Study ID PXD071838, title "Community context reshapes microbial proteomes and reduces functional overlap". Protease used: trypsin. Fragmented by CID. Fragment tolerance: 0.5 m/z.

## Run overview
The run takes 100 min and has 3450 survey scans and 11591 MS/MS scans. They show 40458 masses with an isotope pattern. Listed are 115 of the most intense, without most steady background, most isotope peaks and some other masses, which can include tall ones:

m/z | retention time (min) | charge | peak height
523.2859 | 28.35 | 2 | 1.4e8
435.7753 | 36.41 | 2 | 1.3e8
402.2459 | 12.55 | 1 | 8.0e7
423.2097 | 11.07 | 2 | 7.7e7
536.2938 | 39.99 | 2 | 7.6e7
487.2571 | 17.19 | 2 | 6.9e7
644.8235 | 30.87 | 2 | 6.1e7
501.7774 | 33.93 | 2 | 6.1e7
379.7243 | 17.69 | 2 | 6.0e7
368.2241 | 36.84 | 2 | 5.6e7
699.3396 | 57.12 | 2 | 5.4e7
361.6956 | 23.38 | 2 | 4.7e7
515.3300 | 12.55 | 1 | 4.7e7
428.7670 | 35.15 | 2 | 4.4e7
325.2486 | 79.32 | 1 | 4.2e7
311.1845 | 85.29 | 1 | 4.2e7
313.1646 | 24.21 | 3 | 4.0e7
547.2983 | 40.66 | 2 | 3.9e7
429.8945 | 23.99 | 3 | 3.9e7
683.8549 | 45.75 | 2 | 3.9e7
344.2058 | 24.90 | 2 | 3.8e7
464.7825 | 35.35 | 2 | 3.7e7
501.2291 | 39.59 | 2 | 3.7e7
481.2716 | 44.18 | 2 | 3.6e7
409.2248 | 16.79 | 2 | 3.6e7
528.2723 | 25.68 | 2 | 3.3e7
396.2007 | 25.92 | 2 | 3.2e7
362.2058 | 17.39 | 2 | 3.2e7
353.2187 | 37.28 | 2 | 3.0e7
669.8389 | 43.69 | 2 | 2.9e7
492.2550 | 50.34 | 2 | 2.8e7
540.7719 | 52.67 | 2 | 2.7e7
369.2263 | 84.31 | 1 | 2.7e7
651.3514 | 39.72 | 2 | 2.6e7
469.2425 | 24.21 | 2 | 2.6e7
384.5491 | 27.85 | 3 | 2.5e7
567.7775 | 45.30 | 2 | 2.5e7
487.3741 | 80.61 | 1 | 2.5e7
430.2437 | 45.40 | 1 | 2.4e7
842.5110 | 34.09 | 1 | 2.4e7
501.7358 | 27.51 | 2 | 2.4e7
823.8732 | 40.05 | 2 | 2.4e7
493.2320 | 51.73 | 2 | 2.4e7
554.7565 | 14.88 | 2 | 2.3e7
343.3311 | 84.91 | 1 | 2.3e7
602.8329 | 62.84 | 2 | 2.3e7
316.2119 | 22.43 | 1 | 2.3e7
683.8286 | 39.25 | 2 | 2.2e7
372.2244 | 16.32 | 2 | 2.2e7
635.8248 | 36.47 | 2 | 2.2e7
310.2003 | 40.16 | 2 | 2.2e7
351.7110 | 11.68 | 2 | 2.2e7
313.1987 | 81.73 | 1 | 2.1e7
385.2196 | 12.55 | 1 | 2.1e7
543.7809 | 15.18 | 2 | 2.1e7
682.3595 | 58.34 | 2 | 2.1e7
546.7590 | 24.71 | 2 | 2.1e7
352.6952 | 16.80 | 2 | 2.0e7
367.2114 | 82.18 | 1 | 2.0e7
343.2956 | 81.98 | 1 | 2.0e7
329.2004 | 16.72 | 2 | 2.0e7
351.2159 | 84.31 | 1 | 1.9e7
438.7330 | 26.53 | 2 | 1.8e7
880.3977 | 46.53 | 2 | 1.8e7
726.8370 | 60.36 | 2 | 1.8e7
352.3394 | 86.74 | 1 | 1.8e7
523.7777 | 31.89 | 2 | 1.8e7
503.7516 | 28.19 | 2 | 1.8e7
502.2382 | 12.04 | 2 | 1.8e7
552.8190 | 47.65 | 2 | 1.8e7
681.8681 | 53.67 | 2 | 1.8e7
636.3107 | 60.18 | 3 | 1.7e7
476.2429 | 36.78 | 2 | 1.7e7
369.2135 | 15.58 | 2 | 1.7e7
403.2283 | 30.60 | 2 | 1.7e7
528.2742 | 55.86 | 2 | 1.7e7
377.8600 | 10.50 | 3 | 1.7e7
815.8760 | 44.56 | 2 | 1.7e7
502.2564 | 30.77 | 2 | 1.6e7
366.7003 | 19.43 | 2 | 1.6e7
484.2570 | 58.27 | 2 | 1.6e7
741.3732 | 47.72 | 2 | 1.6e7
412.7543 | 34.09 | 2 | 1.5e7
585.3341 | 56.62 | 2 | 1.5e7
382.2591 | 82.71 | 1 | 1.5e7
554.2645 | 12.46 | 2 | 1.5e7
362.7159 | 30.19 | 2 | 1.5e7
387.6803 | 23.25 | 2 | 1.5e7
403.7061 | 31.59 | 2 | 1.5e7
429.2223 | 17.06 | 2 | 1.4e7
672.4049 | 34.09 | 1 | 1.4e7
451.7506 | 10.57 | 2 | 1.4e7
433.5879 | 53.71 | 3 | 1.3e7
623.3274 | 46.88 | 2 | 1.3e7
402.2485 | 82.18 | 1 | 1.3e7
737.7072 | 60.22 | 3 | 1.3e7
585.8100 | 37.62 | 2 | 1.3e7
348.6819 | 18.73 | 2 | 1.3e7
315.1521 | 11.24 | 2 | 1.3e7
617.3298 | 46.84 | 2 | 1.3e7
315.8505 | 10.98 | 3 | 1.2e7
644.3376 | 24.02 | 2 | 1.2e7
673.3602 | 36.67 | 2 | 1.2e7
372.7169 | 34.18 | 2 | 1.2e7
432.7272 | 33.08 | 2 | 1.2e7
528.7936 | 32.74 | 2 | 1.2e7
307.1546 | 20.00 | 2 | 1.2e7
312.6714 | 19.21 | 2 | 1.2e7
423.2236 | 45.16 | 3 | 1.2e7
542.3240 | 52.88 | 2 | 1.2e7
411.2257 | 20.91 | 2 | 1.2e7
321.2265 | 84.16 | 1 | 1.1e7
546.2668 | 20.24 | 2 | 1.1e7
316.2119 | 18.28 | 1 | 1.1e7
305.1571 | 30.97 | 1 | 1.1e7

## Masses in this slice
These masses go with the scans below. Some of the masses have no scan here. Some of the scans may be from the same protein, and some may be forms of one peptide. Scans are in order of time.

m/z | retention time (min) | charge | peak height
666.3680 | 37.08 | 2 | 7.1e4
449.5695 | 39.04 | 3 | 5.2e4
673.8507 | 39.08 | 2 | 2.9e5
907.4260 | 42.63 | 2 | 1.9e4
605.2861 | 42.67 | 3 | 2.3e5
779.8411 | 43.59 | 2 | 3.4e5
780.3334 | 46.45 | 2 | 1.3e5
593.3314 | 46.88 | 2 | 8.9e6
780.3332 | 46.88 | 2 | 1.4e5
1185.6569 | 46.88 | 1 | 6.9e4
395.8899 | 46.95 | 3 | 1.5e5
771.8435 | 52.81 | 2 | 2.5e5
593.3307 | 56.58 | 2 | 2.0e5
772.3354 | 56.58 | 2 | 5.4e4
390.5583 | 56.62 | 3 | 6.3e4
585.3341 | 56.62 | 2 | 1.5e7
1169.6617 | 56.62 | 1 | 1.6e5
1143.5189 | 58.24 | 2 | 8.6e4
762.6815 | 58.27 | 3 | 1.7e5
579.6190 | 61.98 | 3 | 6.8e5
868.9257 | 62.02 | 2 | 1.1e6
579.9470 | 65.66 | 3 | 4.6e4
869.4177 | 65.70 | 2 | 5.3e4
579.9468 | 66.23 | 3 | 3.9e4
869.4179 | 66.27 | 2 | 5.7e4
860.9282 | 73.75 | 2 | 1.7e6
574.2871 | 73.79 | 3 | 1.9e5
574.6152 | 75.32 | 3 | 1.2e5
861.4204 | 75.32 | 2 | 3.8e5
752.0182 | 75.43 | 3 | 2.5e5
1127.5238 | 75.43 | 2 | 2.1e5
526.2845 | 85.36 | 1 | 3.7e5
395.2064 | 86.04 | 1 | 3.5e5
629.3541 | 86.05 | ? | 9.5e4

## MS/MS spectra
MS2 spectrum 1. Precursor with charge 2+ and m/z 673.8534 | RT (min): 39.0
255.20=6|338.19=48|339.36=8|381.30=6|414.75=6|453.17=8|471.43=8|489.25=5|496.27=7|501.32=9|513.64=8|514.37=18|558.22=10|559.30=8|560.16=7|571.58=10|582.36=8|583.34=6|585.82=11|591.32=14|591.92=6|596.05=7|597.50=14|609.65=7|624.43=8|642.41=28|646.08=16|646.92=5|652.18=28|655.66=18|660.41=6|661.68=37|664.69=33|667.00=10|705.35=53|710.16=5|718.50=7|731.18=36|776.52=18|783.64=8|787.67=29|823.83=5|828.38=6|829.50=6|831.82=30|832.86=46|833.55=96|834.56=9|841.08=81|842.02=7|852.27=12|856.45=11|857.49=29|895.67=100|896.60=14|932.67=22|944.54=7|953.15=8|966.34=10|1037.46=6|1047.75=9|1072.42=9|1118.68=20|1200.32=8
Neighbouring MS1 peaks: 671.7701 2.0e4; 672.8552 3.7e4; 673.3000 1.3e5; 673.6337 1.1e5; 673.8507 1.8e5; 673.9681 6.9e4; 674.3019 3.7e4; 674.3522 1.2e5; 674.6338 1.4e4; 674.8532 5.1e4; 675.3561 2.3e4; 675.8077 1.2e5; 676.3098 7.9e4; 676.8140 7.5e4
Candidate: VEAN[Deamidated]VGAPQVAYK
Confidence: almost certain
Protein: Elongation factor G (fusA, A0A1M5ZRX4, Butyrivibrio fibrisolvens)
Peak annotations: y8 (833.55) | y6 (705.35) | precursor-H2O^2 (664.69) | b7 (642.41) | y9 (932.67) | y11 (1118.68) | b5 (514.37) | y7 (776.52) | y5-NH3 (591.32) | y8+i (834.56) | y10 (1047.75) | b7-H2O or y12^2 (624.43) | b5-H2O (496.27) | y3 (381.30)

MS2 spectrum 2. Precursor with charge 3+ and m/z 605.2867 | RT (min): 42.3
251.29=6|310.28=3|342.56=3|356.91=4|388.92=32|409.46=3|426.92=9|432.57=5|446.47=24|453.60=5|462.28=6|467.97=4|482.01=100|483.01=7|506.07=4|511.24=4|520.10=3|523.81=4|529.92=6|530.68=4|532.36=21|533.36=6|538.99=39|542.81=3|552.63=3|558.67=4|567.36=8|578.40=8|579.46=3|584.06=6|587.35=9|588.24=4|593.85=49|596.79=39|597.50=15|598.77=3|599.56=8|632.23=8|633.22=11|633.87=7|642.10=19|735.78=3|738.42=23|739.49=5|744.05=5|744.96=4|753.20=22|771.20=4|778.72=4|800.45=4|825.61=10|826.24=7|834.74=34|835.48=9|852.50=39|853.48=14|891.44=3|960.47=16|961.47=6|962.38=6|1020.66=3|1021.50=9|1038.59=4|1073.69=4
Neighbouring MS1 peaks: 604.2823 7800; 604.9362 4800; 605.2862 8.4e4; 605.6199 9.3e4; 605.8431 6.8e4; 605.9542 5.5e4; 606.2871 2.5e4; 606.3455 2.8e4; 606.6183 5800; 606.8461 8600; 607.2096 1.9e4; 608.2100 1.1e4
Candidate: VRFEPM[Oxidation]DANGEELYK
Confidence: almost certain
Protein: Elongation factor G (fusA, A0A1M5ZRX4, Butyrivibrio fibrisolvens)
Peak annotations: b8^2 (482.01) | y7 (852.50) | b9^2 (538.99) | b14^2 (834.74) | b6^2 (388.92) | b7^2 (446.47) | y6 (738.42) | b13^2 (753.20) | b4 (532.36) | y11^2 (642.10) | y7+i (853.48) | b14-H2O^2 (825.61) | y7-NH3 (835.48) | y7^2 (426.92) | y9-NH3 (1021.50) | precursor-H2O^3 (599.56) | b11^2 (632.23) | b10^2 (567.36) | b4+i (533.36) | y8^2 (462.28) | y6+i (739.49) | y9 (1038.59) | y2 (310.28) | b7 (891.44)

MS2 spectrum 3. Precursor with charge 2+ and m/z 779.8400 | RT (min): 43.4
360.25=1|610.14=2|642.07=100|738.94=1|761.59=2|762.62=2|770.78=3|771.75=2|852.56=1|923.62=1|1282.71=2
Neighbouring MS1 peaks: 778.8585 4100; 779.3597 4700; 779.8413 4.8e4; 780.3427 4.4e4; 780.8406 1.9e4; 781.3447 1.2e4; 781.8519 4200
Candidate: FEPM[Oxidation]DANGEELYK
Confidence: highly likely
Protein: Elongation factor G (fusA, A0A1M5ZRX4, Butyrivibrio fibrisolvens)
Peak annotations: y11^2 (642.07) | precursor-H2O^2 (770.78) | y11 (1282.71) | y7 (852.56)

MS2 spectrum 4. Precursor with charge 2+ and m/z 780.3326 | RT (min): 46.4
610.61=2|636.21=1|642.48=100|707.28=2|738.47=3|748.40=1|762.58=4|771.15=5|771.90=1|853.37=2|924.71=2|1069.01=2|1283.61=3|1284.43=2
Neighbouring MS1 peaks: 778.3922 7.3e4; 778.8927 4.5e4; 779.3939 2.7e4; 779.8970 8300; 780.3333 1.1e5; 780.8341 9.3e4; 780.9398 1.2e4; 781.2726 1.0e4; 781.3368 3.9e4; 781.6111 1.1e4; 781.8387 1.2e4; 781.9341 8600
Candidate: FEPM[Oxidation]DAN[Deamidated]GEELYK
Confidence: highly likely
Protein: Elongation factor G (fusA, A0A1M5ZRX4, Butyrivibrio fibrisolvens)
Peak annotations: y11^2 (642.48) | y11 (1283.61) | y6 (738.47) | y7 (853.37) | b6 (707.28) | y8 (924.71) | y11+i (1284.43) | b5 (636.21)

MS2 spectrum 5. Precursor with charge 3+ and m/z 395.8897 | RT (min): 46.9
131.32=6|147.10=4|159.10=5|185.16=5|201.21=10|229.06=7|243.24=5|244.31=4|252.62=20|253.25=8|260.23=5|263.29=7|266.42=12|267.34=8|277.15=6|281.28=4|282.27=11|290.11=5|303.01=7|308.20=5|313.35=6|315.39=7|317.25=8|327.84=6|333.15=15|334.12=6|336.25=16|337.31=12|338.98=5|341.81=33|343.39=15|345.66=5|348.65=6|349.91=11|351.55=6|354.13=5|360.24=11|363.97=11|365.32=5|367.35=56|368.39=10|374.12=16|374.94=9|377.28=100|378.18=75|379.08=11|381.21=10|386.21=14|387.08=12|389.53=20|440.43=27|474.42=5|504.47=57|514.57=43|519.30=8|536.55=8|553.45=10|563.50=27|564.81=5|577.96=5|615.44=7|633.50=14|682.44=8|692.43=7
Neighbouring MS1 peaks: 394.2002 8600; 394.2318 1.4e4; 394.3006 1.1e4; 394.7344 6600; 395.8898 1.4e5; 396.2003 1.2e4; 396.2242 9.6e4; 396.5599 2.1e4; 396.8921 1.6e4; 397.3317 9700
Candidate: ASPALLEPIM[Oxidation]K
Confidence: highly likely
Protein: Elongation factor G (fusA, A0A1M5ZRX4, Butyrivibrio fibrisolvens)
Peak annotations: y4 (504.47) | y9^2 (514.57) | b7^2 (341.81) | b5 (440.43) | y6^2 (374.12) | y5 (633.50) | b6 (553.45) | b7 (682.44) | y5^2 (317.25) | b2 (159.10) | y1 (147.10)

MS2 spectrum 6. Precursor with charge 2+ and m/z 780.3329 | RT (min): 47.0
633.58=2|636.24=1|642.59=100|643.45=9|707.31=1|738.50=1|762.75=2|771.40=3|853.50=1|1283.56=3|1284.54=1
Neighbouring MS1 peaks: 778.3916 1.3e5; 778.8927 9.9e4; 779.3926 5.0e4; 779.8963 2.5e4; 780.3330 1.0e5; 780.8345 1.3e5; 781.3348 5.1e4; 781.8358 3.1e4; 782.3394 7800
The same precursor as scan 4. Shared peaks include that scan's b5, b6, y11 and y11^2.
Candidate: FEPM[Oxidation]DAN[Deamidated]GEELYK
Confidence: highly likely
Protein: Elongation factor G (fusA, A0A1M5ZRX4, Butyrivibrio fibrisolvens)
Peak annotations: y11^2 (642.59) | precursor-H2O^2 (771.40) | y11 (1283.56) | b6 (707.31) | y11+i (1284.54) | b5 (636.24)

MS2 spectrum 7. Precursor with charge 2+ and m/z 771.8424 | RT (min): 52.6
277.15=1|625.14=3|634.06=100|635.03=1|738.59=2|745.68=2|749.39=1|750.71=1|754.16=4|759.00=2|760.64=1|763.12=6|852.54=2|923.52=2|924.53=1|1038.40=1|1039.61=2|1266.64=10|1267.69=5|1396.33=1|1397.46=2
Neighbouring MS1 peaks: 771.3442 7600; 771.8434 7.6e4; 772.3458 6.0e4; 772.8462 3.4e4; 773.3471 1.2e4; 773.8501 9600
Candidate: FEPMDANGEELYK
Confidence: almost certain
Protein: Elongation factor G (fusA, A0A1M5ZRX4, Butyrivibrio fibrisolvens)
Peak annotations: y11^2 (634.06) | y11 (1266.64) | precursor-H2O^2 (763.12) | y11+i (1267.69) | y11-H2O^2 (625.14) | b2 (277.15)

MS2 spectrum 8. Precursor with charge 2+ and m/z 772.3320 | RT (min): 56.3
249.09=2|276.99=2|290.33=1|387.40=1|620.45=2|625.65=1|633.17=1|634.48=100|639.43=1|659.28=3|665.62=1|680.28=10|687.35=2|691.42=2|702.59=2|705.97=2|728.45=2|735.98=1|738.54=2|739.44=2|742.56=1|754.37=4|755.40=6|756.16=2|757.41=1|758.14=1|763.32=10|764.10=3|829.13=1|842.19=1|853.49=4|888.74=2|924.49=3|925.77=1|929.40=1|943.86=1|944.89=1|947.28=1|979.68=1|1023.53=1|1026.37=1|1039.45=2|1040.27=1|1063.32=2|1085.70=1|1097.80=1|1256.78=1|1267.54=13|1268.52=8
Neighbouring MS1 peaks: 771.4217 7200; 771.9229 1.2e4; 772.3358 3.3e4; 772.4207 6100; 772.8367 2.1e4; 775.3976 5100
Compared with scan 4, the neutral mass is about 16.00 Da lighter. The peaks in common include scan 4's y7 and y8. Shifted by that mass, divided by the ion's charge: scan 4's b6 to 691.42, y11 to 1267.54, y11^2 to 634.48.
Candidate: FEPMDAN[Deamidated]GEELYK
Confidence: about even
Protein: Elongation factor G (fusA, A0A1M5ZRX4, Butyrivibrio fibrisolvens), if the peptide is right
Peak annotations: y11^2 (634.48) | y11 (1267.54) | precursor-H2O^2 (763.32) | y11+i (1268.52) | y7 (853.49) | y8 (924.49) | b6 (691.42) | y9 (1039.45) | y9+i (1040.27)

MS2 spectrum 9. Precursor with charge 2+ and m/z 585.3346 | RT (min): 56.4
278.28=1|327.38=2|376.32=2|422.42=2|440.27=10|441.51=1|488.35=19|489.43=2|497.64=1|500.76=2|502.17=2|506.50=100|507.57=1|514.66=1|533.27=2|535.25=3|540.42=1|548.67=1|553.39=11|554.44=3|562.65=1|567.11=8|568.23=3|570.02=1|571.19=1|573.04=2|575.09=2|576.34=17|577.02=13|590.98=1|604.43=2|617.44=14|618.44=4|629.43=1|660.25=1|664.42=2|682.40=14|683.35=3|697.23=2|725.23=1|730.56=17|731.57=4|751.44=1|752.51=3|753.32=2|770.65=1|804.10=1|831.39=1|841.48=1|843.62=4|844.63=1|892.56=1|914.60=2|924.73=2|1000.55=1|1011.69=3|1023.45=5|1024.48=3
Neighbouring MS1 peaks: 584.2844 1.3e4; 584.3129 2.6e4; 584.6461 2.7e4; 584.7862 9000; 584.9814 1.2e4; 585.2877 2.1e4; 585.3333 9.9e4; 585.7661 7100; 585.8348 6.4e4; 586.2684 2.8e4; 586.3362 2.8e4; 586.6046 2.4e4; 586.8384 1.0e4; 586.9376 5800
Relative to scan 5, the neutral mass is about 15.99 Da lighter. Shared peaks include that scan's b5, b6 and b7. Shifted by that mass, divided by the ion's charge: scan 5's y4 to 488.35, y5 to 617.44, y9^2 to 506.50.
Candidate: ASPALLEPIMK
Confidence: almost certain
Protein: Elongation factor G (fusA, A0A1M5ZRX4, Butyrivibrio fibrisolvens)
Peak annotations: y9^2 (506.50) | y4 (488.35) | y6 (730.56) | precursor-H2O^2 (576.34) | b7 (682.40) | y5 (617.44) | b6 (553.39) | b5 (440.27) | y6+i (731.57) | y7 (843.62) | y5+i (618.44) | b7+i (683.35) | y9 (1011.69) | b6+i (554.44) | b4 (327.38) | b7-H2O (664.42) | y4+i (489.43) | y7+i (844.63)

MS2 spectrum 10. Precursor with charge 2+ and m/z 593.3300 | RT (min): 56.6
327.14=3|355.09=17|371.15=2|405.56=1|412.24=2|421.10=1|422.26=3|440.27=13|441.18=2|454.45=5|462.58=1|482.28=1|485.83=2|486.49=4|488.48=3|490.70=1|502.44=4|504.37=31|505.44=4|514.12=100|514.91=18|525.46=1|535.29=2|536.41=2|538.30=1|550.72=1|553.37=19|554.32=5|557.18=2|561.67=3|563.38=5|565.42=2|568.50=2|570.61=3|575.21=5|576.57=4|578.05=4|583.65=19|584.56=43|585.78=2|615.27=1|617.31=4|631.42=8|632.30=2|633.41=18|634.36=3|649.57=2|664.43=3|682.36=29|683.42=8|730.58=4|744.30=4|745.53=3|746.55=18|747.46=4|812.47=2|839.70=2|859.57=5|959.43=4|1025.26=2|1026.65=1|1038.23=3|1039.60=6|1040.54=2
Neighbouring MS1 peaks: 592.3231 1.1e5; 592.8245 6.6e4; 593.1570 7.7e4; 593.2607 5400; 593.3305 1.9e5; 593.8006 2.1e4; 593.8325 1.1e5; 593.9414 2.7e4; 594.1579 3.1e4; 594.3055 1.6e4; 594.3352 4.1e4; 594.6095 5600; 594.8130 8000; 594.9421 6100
Same neutral mass as scan 5, in a different charge state, but 10 min later. Shared peaks include that scan's b5, b6, b7, y4, y5 and y9^2.
Candidate: ASPALLEPIM[Oxidation]K
Confidence: almost certain
Protein: Elongation factor G (fusA, A0A1M5ZRX4, Butyrivibrio fibrisolvens)
Peak annotations: y9^2 (514.12) | precursor-H2O^2 (584.56) | y4 (504.37) | b7 (682.36) | b6 (553.37) | y6 (746.55) | y5 (633.41) | b5 (440.27) | b7+i (683.42) | b10 (1039.60) | y7 (859.57) | b6+i (554.32) | y4+i (505.44) | y6+i (747.46) | b5-H2O (422.26) | y5+i (634.36) | b4 (327.14) | b7-H2O (664.43) | b10+i (1040.54) | b5+i (441.18)

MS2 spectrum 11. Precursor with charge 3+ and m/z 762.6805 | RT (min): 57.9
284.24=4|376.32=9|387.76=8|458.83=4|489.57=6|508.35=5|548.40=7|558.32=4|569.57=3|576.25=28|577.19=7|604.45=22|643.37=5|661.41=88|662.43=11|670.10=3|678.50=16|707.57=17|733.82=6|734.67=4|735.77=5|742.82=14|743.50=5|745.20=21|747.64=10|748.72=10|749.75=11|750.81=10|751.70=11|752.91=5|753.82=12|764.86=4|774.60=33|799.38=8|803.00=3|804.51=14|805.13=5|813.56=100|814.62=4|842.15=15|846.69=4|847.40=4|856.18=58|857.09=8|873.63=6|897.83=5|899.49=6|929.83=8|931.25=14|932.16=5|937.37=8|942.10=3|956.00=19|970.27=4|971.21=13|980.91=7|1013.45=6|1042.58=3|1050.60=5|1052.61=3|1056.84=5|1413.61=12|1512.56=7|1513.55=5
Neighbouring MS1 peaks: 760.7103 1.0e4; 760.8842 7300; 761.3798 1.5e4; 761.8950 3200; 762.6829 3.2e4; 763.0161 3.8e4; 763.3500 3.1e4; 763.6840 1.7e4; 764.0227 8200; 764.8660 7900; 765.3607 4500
Candidate: VEVTM[Oxidation]PEEYM[Oxidation]GDVIGDINSR
Confidence: almost certain
Protein: Elongation factor G (fusA, A0A1M5ZRX4, Butyrivibrio fibrisolvens)
Peak annotations: b14^2 (813.56) | y6 (661.41) | y15^2 (856.18) | y7 (774.60) | b5 (576.25) | y5 (604.45) | b17^2 (956.00) | b12^2 (707.57) | y12^2 (678.50) | b15^2 (842.15) | b14-H2O^2 (804.51) | y13^2 (742.82) | b8 (931.25) | y17-H2O^2 (971.21) | b12 (1413.61) | y6+i (662.43) | y3 (376.32) | y16^2 (929.83) | y7^2 (387.76) | b13 (1512.56) | b5+i (577.19) | y8 (873.63) | b16^2 (899.49) | b8+i (932.16) | y6-H2O (643.37) | b13+i (1513.55) | b5-H2O (558.32)

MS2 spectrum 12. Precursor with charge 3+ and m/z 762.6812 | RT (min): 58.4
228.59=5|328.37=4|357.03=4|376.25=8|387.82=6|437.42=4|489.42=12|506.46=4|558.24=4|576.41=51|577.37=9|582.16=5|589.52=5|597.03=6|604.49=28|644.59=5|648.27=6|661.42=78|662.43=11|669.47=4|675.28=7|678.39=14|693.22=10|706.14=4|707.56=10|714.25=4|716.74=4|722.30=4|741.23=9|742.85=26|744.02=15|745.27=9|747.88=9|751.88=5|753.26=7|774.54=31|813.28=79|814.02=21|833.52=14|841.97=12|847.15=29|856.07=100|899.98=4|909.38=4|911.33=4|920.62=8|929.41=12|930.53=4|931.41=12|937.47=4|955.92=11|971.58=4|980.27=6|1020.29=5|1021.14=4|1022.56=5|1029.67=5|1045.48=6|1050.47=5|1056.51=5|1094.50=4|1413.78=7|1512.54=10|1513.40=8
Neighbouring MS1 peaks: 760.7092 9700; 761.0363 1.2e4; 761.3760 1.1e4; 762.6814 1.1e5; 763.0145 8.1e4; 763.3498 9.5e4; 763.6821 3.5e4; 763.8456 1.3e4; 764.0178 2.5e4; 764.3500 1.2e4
Same precursor as scan 11. Recurring here: that scan's y5, y6, y7, y7^2, y12^2, y13^2, y15^2 and y16^2.
Candidate: VEVTM[Oxidation]PEEYM[Oxidation]GDVIGDINSR
Confidence: almost certain
Protein: Elongation factor G (fusA, A0A1M5ZRX4, Butyrivibrio fibrisolvens)
Peak annotations: y15^2 (856.07) | b14^2 (813.28) | y6 (661.42) | b5 (576.41) | y7 (774.54) | y15-H2O^2 (847.15) | y5 (604.49) | y13^2 (742.85) | y12^2 (678.39) | b8 (931.41) | y16^2 (929.41) | y4 (489.42) | b15^2 (841.97) | b17^2 (955.92) | y6+i (662.43) | b12^2 (707.56) | b5+i (577.37) | b13-H2O^2 (747.88) | y3 (376.25) | y16-H2O^2 (920.62) | b12 (1413.78) | y7^2 (387.82) | y17^2 (980.27) | y11^2 (597.03) | y18^2 (1029.67) | b19^2 (1056.51) | b9 (1094.50) | y12-H2O^2 (669.47) | y8^2 (437.42) | b3 (328.37)

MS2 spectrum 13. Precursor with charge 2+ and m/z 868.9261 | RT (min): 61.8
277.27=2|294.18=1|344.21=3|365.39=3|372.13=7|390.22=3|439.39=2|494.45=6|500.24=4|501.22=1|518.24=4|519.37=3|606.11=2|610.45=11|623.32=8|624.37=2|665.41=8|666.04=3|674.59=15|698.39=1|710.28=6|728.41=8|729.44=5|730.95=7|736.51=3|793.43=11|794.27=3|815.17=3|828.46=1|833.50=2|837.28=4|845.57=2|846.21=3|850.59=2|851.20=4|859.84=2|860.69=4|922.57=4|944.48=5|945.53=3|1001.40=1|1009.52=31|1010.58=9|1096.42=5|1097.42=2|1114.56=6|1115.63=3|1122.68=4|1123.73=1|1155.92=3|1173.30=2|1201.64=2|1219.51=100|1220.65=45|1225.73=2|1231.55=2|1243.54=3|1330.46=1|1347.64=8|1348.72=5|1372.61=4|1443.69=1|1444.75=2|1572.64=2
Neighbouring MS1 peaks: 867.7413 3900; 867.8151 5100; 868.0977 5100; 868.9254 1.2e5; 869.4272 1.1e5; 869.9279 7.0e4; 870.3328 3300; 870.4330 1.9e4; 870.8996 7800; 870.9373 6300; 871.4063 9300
Candidate: EFIQPISEGIEEAM[Oxidation]K
Confidence: almost certain
Protein: Elongation factor G (fusA, A0A1M5ZRX4, Butyrivibrio fibrisolvens)
Peak annotations: y11 (1219.51) | y11+i (1220.65) | y9 (1009.52) | y12^2 (674.59) | y7 (793.43) | y11^2 (610.45) | y9+i (1010.58) | y12-H2O^2 (665.41) | y5 (623.32) | y12 (1347.64) | b6 (728.41) | b3-H2O (372.13) | y13^2 (730.95) | b6-H2O (710.28) | b10 (1114.56) | b8 (944.48) | y12+i (1348.72) | b12 (1372.61) | b4-H2O (500.24) | y8 (922.57) | b4 (518.24) | y10 (1122.68) | y7+i (794.27) | y3 (365.39) | b11 (1243.54) | y6 (736.51) | b3 (390.22) | b8+i (945.53) | b10+i (1115.63) | y11-H2O (1201.64) | b14-H2O (1572.64) | y5+i (624.37) | y2 (294.18) | y10+i (1123.73)

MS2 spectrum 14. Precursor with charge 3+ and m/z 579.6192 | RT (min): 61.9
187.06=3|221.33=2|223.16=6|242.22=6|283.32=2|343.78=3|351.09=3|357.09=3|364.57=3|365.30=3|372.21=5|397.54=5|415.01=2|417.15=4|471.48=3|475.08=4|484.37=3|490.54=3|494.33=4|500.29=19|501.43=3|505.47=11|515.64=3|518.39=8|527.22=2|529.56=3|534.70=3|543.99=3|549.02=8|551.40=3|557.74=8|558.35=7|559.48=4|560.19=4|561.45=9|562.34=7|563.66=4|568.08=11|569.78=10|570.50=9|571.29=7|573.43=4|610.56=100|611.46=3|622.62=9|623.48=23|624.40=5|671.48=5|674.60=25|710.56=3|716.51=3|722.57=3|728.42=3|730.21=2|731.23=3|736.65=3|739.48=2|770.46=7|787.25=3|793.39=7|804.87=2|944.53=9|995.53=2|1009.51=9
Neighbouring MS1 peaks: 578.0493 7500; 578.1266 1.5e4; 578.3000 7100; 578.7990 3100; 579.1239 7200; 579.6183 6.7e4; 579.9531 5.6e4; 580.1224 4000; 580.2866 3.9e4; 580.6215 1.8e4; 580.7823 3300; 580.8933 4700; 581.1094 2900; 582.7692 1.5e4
The same neutral mass as scan 13, at another charge and at about the same time. Recurring here: that scan's b6, b8, y3, y5, y7, y9, y11^2 and y12^2.
Candidate: EFIQPISEGIEEAM[Oxidation]K
Confidence: almost certain
Protein: Elongation factor G (fusA, A0A1M5ZRX4, Butyrivibrio fibrisolvens)
Peak annotations: y11^2 (610.56) | y12^2 (674.60) | y5 (623.48) | b4-H2O (500.29) | y9^2 (505.47) | b8 (944.53) | y9 (1009.51) | b11^2 (622.62) | b10^2 (557.74) | b4 (518.39) | y7 (793.39) | y5+i (624.40) | b3-H2O (372.21) | y4 (494.33) | b6 (728.42) | y3 (365.30)

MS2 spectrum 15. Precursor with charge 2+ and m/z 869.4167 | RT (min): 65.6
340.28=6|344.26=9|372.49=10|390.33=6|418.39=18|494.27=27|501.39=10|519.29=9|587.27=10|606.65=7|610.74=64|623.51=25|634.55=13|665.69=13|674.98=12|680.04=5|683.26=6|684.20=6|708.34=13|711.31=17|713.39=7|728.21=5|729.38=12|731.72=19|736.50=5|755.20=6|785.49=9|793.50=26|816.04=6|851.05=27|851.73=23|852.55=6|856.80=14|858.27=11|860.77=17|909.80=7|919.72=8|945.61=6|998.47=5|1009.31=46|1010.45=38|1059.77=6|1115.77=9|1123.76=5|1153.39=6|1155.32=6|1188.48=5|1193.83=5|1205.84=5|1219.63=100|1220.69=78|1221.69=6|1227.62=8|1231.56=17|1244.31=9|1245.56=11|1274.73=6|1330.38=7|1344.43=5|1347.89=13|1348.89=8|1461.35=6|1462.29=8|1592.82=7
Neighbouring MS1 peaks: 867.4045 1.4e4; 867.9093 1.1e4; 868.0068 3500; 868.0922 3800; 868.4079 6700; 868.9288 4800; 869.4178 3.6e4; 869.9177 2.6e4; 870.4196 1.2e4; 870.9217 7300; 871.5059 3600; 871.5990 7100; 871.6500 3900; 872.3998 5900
Compared with scan 13, this peptide measures about 0.98 Da heavier. The peaks in common include that scan's b3, y5, y6, y7, y9, y11, y11^2 and y12^2.
Candidate: EFIQ[Deamidated]PISEGIEEAM[Oxidation]K
Confidence: highly likely
Protein: Elongation factor G (fusA, A0A1M5ZRX4, Butyrivibrio fibrisolvens)
Peak annotations: y11 (1219.63) | y11+i (1220.69) | y11^2 (610.74) | y9 (1009.31) | y4 (494.27) | y7 (793.50) | y5 (623.51) | y13^2 (731.72) | precursor-H2O^2 (860.77) | b6-H2O (711.31) | y12^2 (674.98) | b6 (729.38) | b4-H2O (501.39) | b4 (519.29) | b10 (1115.77) | b11-NH3 (1227.62) | b8 (945.61) | b3 (390.33) | y6 (736.50)

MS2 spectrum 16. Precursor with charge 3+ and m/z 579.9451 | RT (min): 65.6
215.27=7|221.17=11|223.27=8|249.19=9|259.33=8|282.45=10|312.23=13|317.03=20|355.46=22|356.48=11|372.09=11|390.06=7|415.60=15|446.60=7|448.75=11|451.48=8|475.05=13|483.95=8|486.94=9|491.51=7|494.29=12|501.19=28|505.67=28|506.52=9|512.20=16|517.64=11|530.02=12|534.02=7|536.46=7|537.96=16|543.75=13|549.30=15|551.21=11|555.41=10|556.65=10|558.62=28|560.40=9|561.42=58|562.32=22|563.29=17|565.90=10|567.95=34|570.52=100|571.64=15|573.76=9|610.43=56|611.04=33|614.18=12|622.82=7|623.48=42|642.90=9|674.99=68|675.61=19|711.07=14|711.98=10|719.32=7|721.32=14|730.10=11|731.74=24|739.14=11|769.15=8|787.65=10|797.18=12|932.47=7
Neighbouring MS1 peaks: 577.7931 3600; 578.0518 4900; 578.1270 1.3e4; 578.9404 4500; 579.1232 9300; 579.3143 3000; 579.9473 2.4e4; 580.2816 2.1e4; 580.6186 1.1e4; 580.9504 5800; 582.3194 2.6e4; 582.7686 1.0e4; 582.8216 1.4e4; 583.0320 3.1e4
The same neutral mass as scan 15, at another charge and at about the same time. Recurring here: that scan's b3, y4, y11^2, y12^2 and y13^2.
Candidate: EFIQ[Deamidated]PISEGIEEAM[Oxidation]K
Confidence: highly likely
Protein: Elongation factor G (fusA, A0A1M5ZRX4, Butyrivibrio fibrisolvens)
Peak annotations: y12^2 (674.99) | y10^2 (561.42) | y11^2 (610.43) | b10^2 (558.62) | b4-H2O (501.19) | y13^2 (731.74) | y4 (494.29) | b3-H2O (372.09) | a2 (249.19) | y6-NH3 (719.32) | b11^2 (622.82) | b3 (390.06)

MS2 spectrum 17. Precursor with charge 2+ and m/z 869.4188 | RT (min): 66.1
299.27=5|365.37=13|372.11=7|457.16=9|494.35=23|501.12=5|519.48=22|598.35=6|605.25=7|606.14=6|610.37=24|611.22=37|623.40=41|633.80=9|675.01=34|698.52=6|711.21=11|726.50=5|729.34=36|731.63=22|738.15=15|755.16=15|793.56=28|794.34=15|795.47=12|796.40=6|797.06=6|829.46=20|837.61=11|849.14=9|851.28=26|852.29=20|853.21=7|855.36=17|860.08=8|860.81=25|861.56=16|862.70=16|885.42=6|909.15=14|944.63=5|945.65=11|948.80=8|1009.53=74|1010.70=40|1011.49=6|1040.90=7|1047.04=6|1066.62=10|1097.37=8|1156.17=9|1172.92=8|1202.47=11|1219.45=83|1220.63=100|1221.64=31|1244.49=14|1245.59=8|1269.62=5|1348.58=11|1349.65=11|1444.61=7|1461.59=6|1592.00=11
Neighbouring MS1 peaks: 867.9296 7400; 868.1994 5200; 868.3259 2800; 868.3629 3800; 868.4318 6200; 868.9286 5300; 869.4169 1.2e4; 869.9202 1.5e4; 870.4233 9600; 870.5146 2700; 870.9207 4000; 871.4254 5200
The same precursor as scan 15. The peaks in common include that scan's y4, y5, y7, y9, y11, y11^2, y12^2 and y13^2.
Candidate: EFIQ[Deamidated]PISEGIEEAM[Oxidation]K
Confidence: almost certain
Protein: Elongation factor G (fusA, A0A1M5ZRX4, Butyrivibrio fibrisolvens)
Peak annotations: y11 (1219.45) | y9 (1009.53) | y5 (623.40) | y9+i (1010.70) | b6 (729.34) | y12^2 (675.01) | y7 (793.56) | precursor-H2O^2 (860.81) | y11^2 (610.37) | y4 (494.35) | y13^2 (731.63) | b4 (519.48) | b11 (1244.49) | y3 (365.37) | y12 (1348.58) | y12+i (1349.65) | b8 (945.65) | b14 or y14-NH3 (1592.00) | b11+i (1245.59) | b3-H2O (372.11) | y5-H2O (605.25) | b5-H2O (598.35)

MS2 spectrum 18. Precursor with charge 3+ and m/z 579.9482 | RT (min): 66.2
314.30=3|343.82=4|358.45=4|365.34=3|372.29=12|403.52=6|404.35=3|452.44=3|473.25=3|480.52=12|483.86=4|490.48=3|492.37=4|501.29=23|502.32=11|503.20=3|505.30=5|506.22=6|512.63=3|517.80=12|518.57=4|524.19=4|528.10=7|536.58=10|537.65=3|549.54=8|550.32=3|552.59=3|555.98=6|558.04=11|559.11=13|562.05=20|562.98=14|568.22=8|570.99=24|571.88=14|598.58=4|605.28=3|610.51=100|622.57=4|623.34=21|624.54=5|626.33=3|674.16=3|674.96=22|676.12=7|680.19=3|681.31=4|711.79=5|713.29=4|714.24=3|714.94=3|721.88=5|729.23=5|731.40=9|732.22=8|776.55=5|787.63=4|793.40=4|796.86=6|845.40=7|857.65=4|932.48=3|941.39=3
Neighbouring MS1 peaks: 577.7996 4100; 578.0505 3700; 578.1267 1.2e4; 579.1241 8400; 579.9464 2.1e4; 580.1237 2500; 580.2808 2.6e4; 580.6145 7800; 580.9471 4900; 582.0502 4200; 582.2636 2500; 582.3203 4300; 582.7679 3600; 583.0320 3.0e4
Same neutral mass as scan 17, at another charge and at about the same time. Recurring here: scan 17's y5, y7, y11^2, y12^2 and y13^2.
Candidate: EFIQ[Deamidated]PISEGIEEAM[Oxidation]K
Confidence: highly likely
Protein: Elongation factor G (fusA, A0A1M5ZRX4, Butyrivibrio fibrisolvens)
Peak annotations: y11^2 (610.51) | b4-H2O (501.29) | y12^2 (674.96) | y5 (623.34) | y10^2 (562.05) | b3-H2O (372.29) | b4-H2O+i (502.32) | y13^2 (731.40) | y5+i (624.54) | y7 (793.40)

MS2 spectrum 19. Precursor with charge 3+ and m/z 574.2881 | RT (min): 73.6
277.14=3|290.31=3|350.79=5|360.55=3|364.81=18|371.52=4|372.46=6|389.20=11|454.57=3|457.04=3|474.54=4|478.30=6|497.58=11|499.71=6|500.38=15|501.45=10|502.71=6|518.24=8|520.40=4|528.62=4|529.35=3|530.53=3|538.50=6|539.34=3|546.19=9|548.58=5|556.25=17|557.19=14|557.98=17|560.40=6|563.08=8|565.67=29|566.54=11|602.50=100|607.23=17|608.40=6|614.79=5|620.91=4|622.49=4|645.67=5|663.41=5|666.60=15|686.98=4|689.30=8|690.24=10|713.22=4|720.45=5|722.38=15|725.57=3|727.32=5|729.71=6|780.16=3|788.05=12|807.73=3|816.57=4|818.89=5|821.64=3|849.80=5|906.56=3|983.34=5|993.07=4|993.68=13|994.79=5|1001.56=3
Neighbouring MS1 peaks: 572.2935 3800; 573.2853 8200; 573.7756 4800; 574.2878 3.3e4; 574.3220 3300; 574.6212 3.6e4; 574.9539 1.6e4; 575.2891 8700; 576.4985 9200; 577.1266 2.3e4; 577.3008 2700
Relative to scan 14, this peptide measures about 15.99 Da lighter. The peaks in common include scan 14's b4 and b10^2. Shifted by that mass, divided by the ion's charge: scan 14's y4 to 478.30, y5 to 607.23, y9 to 993.68, y9^2 to 497.58, y11^2 to 602.50.
Candidate: EFIQPISEGIEEAMK
Confidence: almost certain
Protein: Elongation factor G (fusA, A0A1M5ZRX4, Butyrivibrio fibrisolvens)
Peak annotations: y11^2 (602.50) | b6^2 (364.81) | b10^2 (557.98) | y5 (607.23) | y12^2 (666.60) | b13^2 (722.38) | b4-H2O (500.38) | y9 (993.68) | b14^2 (788.05) | y7^2 (389.20) | y9^2 (497.58) | b4 (518.24) | y5+i (608.40) | y4 (478.30) | y6 (720.45) | y9+i (994.79) | y8 (906.56) | b9 (1001.56) | b2 (277.14)

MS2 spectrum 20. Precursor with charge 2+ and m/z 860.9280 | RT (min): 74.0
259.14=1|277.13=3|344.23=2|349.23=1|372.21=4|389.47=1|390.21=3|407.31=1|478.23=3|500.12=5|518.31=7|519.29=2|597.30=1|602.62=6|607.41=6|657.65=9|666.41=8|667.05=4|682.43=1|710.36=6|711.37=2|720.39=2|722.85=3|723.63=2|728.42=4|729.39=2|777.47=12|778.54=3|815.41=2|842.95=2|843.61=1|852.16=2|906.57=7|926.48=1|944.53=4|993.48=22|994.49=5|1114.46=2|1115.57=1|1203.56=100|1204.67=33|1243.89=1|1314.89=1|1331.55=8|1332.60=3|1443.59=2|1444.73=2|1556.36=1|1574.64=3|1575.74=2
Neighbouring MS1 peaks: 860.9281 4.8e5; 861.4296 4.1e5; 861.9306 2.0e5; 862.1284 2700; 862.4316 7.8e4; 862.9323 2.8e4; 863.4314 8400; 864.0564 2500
The same neutral mass as scan 19, at another charge and at about the same time. Shared peaks include that scan's b4, y4, y5, y6, y8, y9, y11^2 and y12^2.
Candidate: EFIQPISEGIEEAMK
Confidence: almost certain
Protein: Elongation factor G (fusA, A0A1M5ZRX4, Butyrivibrio fibrisolvens)
Peak annotations: y11 (1203.56) | y11+i (1204.67) | y9 (993.48) | y7 (777.47) | y12-H2O^2 (657.65) | y12^2 (666.41) | y12 (1331.55) | b4 (518.31) | y8 (906.57) | y5 (607.41) | y11^2 (602.62) | b6-H2O (710.36) | b4-H2O (500.12) | y9+i (994.49) | b3-H2O (372.21) | b6 (728.42) | b8 (944.53) | b2 (277.13) | y13^2 (722.85) | y12+i (1332.60) | y4 (478.23) | b3 (390.21) | b14 (1574.64) | y7+i (778.54) | b14+i (1575.74) | y6 (720.39) | b7 (815.41) | b4+i (519.29) | b6+i (729.39) | b2-H2O (259.14) | b8-H2O (926.48) | b5-H2O (597.30) | y3 (349.23)

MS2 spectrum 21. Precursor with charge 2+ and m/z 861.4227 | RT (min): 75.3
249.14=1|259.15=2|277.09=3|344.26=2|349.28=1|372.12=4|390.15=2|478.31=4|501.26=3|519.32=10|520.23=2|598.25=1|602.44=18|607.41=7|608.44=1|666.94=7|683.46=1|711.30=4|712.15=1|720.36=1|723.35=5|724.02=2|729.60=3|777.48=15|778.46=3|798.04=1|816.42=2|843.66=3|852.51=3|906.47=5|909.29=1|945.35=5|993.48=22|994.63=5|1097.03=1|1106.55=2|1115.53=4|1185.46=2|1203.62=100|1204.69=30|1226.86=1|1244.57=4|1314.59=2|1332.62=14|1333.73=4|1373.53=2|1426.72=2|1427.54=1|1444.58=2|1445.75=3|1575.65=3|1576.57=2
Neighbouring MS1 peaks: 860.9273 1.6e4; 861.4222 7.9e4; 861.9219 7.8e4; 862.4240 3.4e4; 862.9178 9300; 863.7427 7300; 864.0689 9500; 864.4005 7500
Compared with scan 19, the neutral mass is about 0.99 Da heavier. The peaks in common include that scan's b2, y4, y5, y6, y8, y9, y11^2 and y12^2.
Candidate: EFIQ[Deamidated]PISEGIEEAMK
Confidence: almost certain
Protein: Elongation factor G (fusA, A0A1M5ZRX4, Butyrivibrio fibrisolvens)
Peak annotations: y11 (1203.62) | y11+i (1204.69) | y9 (993.48) | y11^2 (602.44) | y7 (777.48) | y12 (1332.62) | b4 (519.32) | y5 (607.41) | y12^2 (666.94) | y8 (906.47) | y13^2 (723.35) | y9+i (994.63) | b8 (945.35) | b6-H2O (711.30) | y12+i (1333.73) | b11 (1244.57) | y4 (478.31) | b3-H2O (372.12) | b10 (1115.53) | b6 (729.60) | precursor-H2O^2 (852.51) | b4-H2O (501.26) | y13 (1445.75) | b2 (277.09) | y7+i (778.46) | y10 (1106.55) | b12 (1373.53) | b13-H2O (1426.72) | b7 (816.42) | b4+i (520.23) | y5+i (608.44) | y6 (720.36) | b6-H2O+i (712.15) | b13-H2O+i (1427.54) | y3 (349.28)

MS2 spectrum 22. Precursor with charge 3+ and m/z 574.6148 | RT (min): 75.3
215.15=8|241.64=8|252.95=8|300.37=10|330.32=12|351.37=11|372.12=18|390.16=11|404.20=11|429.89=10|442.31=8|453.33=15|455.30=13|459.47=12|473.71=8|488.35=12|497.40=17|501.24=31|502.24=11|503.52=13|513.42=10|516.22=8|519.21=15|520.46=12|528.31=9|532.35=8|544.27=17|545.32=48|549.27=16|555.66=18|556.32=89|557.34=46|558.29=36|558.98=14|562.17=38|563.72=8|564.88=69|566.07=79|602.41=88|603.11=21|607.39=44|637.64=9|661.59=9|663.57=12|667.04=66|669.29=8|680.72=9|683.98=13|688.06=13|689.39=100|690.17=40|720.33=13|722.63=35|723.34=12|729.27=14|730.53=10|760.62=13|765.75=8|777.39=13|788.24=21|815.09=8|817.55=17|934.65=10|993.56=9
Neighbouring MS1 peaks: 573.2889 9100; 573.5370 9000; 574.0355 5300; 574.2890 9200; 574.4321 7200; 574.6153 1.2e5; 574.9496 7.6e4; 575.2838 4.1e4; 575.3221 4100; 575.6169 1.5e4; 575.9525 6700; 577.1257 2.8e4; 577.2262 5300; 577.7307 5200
The same neutral mass as scan 21, at another charge and at about the same time. Recurring here: that scan's b4, b6, y5, y6, y7, y9, y11^2 and y12^2.
Candidate: EFIQ[Deamidated]PISEGIEEAMK
Confidence: almost certain
Protein: Elongation factor G (fusA, A0A1M5ZRX4, Butyrivibrio fibrisolvens)
Peak annotations: y11^2 (602.41) | y12^2 (667.04) | y5 (607.39) | b13^2 (722.63) | b3-H2O (372.12) | y9^2 (497.40) | b4 (519.21) | b6 (729.27) | y6 (720.33) | y7 (777.39) | b3 (390.16) | y9 (993.56)

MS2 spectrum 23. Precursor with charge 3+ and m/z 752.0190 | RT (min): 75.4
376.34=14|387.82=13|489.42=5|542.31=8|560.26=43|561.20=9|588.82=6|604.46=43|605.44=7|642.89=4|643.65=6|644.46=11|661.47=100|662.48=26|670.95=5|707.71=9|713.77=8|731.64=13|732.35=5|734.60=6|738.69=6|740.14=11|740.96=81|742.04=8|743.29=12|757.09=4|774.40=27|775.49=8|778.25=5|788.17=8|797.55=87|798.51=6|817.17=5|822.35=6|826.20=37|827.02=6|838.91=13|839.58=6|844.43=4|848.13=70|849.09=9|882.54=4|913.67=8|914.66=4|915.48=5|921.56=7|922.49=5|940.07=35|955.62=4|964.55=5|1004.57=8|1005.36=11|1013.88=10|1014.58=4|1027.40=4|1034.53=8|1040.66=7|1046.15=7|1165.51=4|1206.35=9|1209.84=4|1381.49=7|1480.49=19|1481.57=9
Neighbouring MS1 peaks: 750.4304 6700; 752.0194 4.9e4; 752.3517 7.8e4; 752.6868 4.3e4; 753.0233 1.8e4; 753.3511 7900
Compared with scan 11, the neutral mass is about 31.98 Da lighter. The peaks in common include scan 11's y3, y5, y6, y7 and y7^2. Moved by the same mass, divided by the ion's charge: that scan's b12 to 1381.49, b13 to 1480.49, b14^2 to 797.55, b15^2 to 826.20, b17^2 to 940.07.
Candidate: VEVTMPEEYMGDVIGDINSR
Confidence: almost certain
Protein: Elongation factor G (fusA, A0A1M5ZRX4, Butyrivibrio fibrisolvens)
Peak annotations: y6 (661.47) | b14^2 (797.55) | b13^2 (740.96) | y15^2 (848.13) | b5 (560.26) | y5 (604.46) | b15^2 (826.20) | b17^2 (940.07) | y7 (774.40) | y6+i (662.48) | b13 (1480.49) | y3 (376.34) | y7^2 (387.82) | y15-H2O^2 (838.91) | y6-NH3 (644.46) | y18^2 (1013.88) | b13+i (1481.57) | b5+i (561.20) | y7+i (775.49) | b5-H2O (542.31) | y16^2 (913.67) | y18-H2O^2 (1004.57) | b12 (1381.49) | b19^2 (1040.66) | y11^2 (588.82) | b8 (915.48) | y4 (489.42)

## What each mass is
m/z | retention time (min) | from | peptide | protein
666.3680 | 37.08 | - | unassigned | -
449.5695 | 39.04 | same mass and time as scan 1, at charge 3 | VEAN[Deamidated]VGAPQVAYK | fusA
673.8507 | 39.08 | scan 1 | VEAN[Deamidated]VGAPQVAYK | fusA
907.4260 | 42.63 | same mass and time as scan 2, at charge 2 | VRFEPM[Oxidation]DANGEELYK | fusA
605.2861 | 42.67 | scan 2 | VRFEPM[Oxidation]DANGEELYK | fusA
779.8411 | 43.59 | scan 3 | FEPM[Oxidation]DANGEELYK | fusA
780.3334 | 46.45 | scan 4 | FEPM[Oxidation]DAN[Deamidated]GEELYK | fusA
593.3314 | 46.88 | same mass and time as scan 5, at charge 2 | ASPALLEPIM[Oxidation]K | fusA
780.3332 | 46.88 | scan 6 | FEPM[Oxidation]DAN[Deamidated]GEELYK | fusA
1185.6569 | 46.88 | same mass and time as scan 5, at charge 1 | ASPALLEPIM[Oxidation]K | fusA
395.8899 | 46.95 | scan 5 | ASPALLEPIM[Oxidation]K | fusA
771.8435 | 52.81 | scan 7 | FEPMDANGEELYK | fusA
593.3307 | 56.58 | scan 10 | ASPALLEPIM[Oxidation]K | fusA
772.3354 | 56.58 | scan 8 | FEPMDAN[Deamidated]GEELYK (uncertain) | fusA, if the peptide is right
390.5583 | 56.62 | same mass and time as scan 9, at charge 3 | ASPALLEPIMK | fusA
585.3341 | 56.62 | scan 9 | ASPALLEPIMK | fusA
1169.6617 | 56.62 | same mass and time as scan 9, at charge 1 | ASPALLEPIMK | fusA
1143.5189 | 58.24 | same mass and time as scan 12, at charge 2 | VEVTM[Oxidation]PEEYM[Oxidation]GDVIGDINSR | fusA
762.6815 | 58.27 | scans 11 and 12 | VEVTM[Oxidation]PEEYM[Oxidation]GDVIGDINSR | fusA
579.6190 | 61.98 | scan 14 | EFIQPISEGIEEAM[Oxidation]K | fusA
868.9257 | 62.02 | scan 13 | EFIQPISEGIEEAM[Oxidation]K | fusA
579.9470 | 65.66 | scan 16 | EFIQ[Deamidated]PISEGIEEAM[Oxidation]K | fusA
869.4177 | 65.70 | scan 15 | EFIQ[Deamidated]PISEGIEEAM[Oxidation]K | fusA
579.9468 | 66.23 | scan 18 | EFIQ[Deamidated]PISEGIEEAM[Oxidation]K | fusA
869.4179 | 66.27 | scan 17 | EFIQ[Deamidated]PISEGIEEAM[Oxidation]K | fusA
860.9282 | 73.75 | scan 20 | EFIQPISEGIEEAMK | fusA
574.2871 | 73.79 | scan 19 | EFIQPISEGIEEAMK | fusA
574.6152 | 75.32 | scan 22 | EFIQ[Deamidated]PISEGIEEAMK | fusA
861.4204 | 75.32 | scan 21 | EFIQ[Deamidated]PISEGIEEAMK | fusA
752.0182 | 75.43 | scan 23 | VEVTMPEEYMGDVIGDINSR | fusA
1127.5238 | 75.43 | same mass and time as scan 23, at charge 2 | VEVTMPEEYMGDVIGDINSR | fusA
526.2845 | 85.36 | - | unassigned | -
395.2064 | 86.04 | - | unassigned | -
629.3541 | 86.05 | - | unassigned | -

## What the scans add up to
- Scans 1, 2, 3, 4, 5, 6, 7, 9, 10, 11, 12, 13, 14, 15, 16, 17, 18, 19, 20, 21, 22 and 23: 6 peptides of Elongation factor G (fusA, A0A1M5ZRX4, Butyrivibrio fibrisolvens). These scans cover residues 482-494, 522-536, 549-563 and 609-639 of its 706 residues. Scan 8 may belong here too.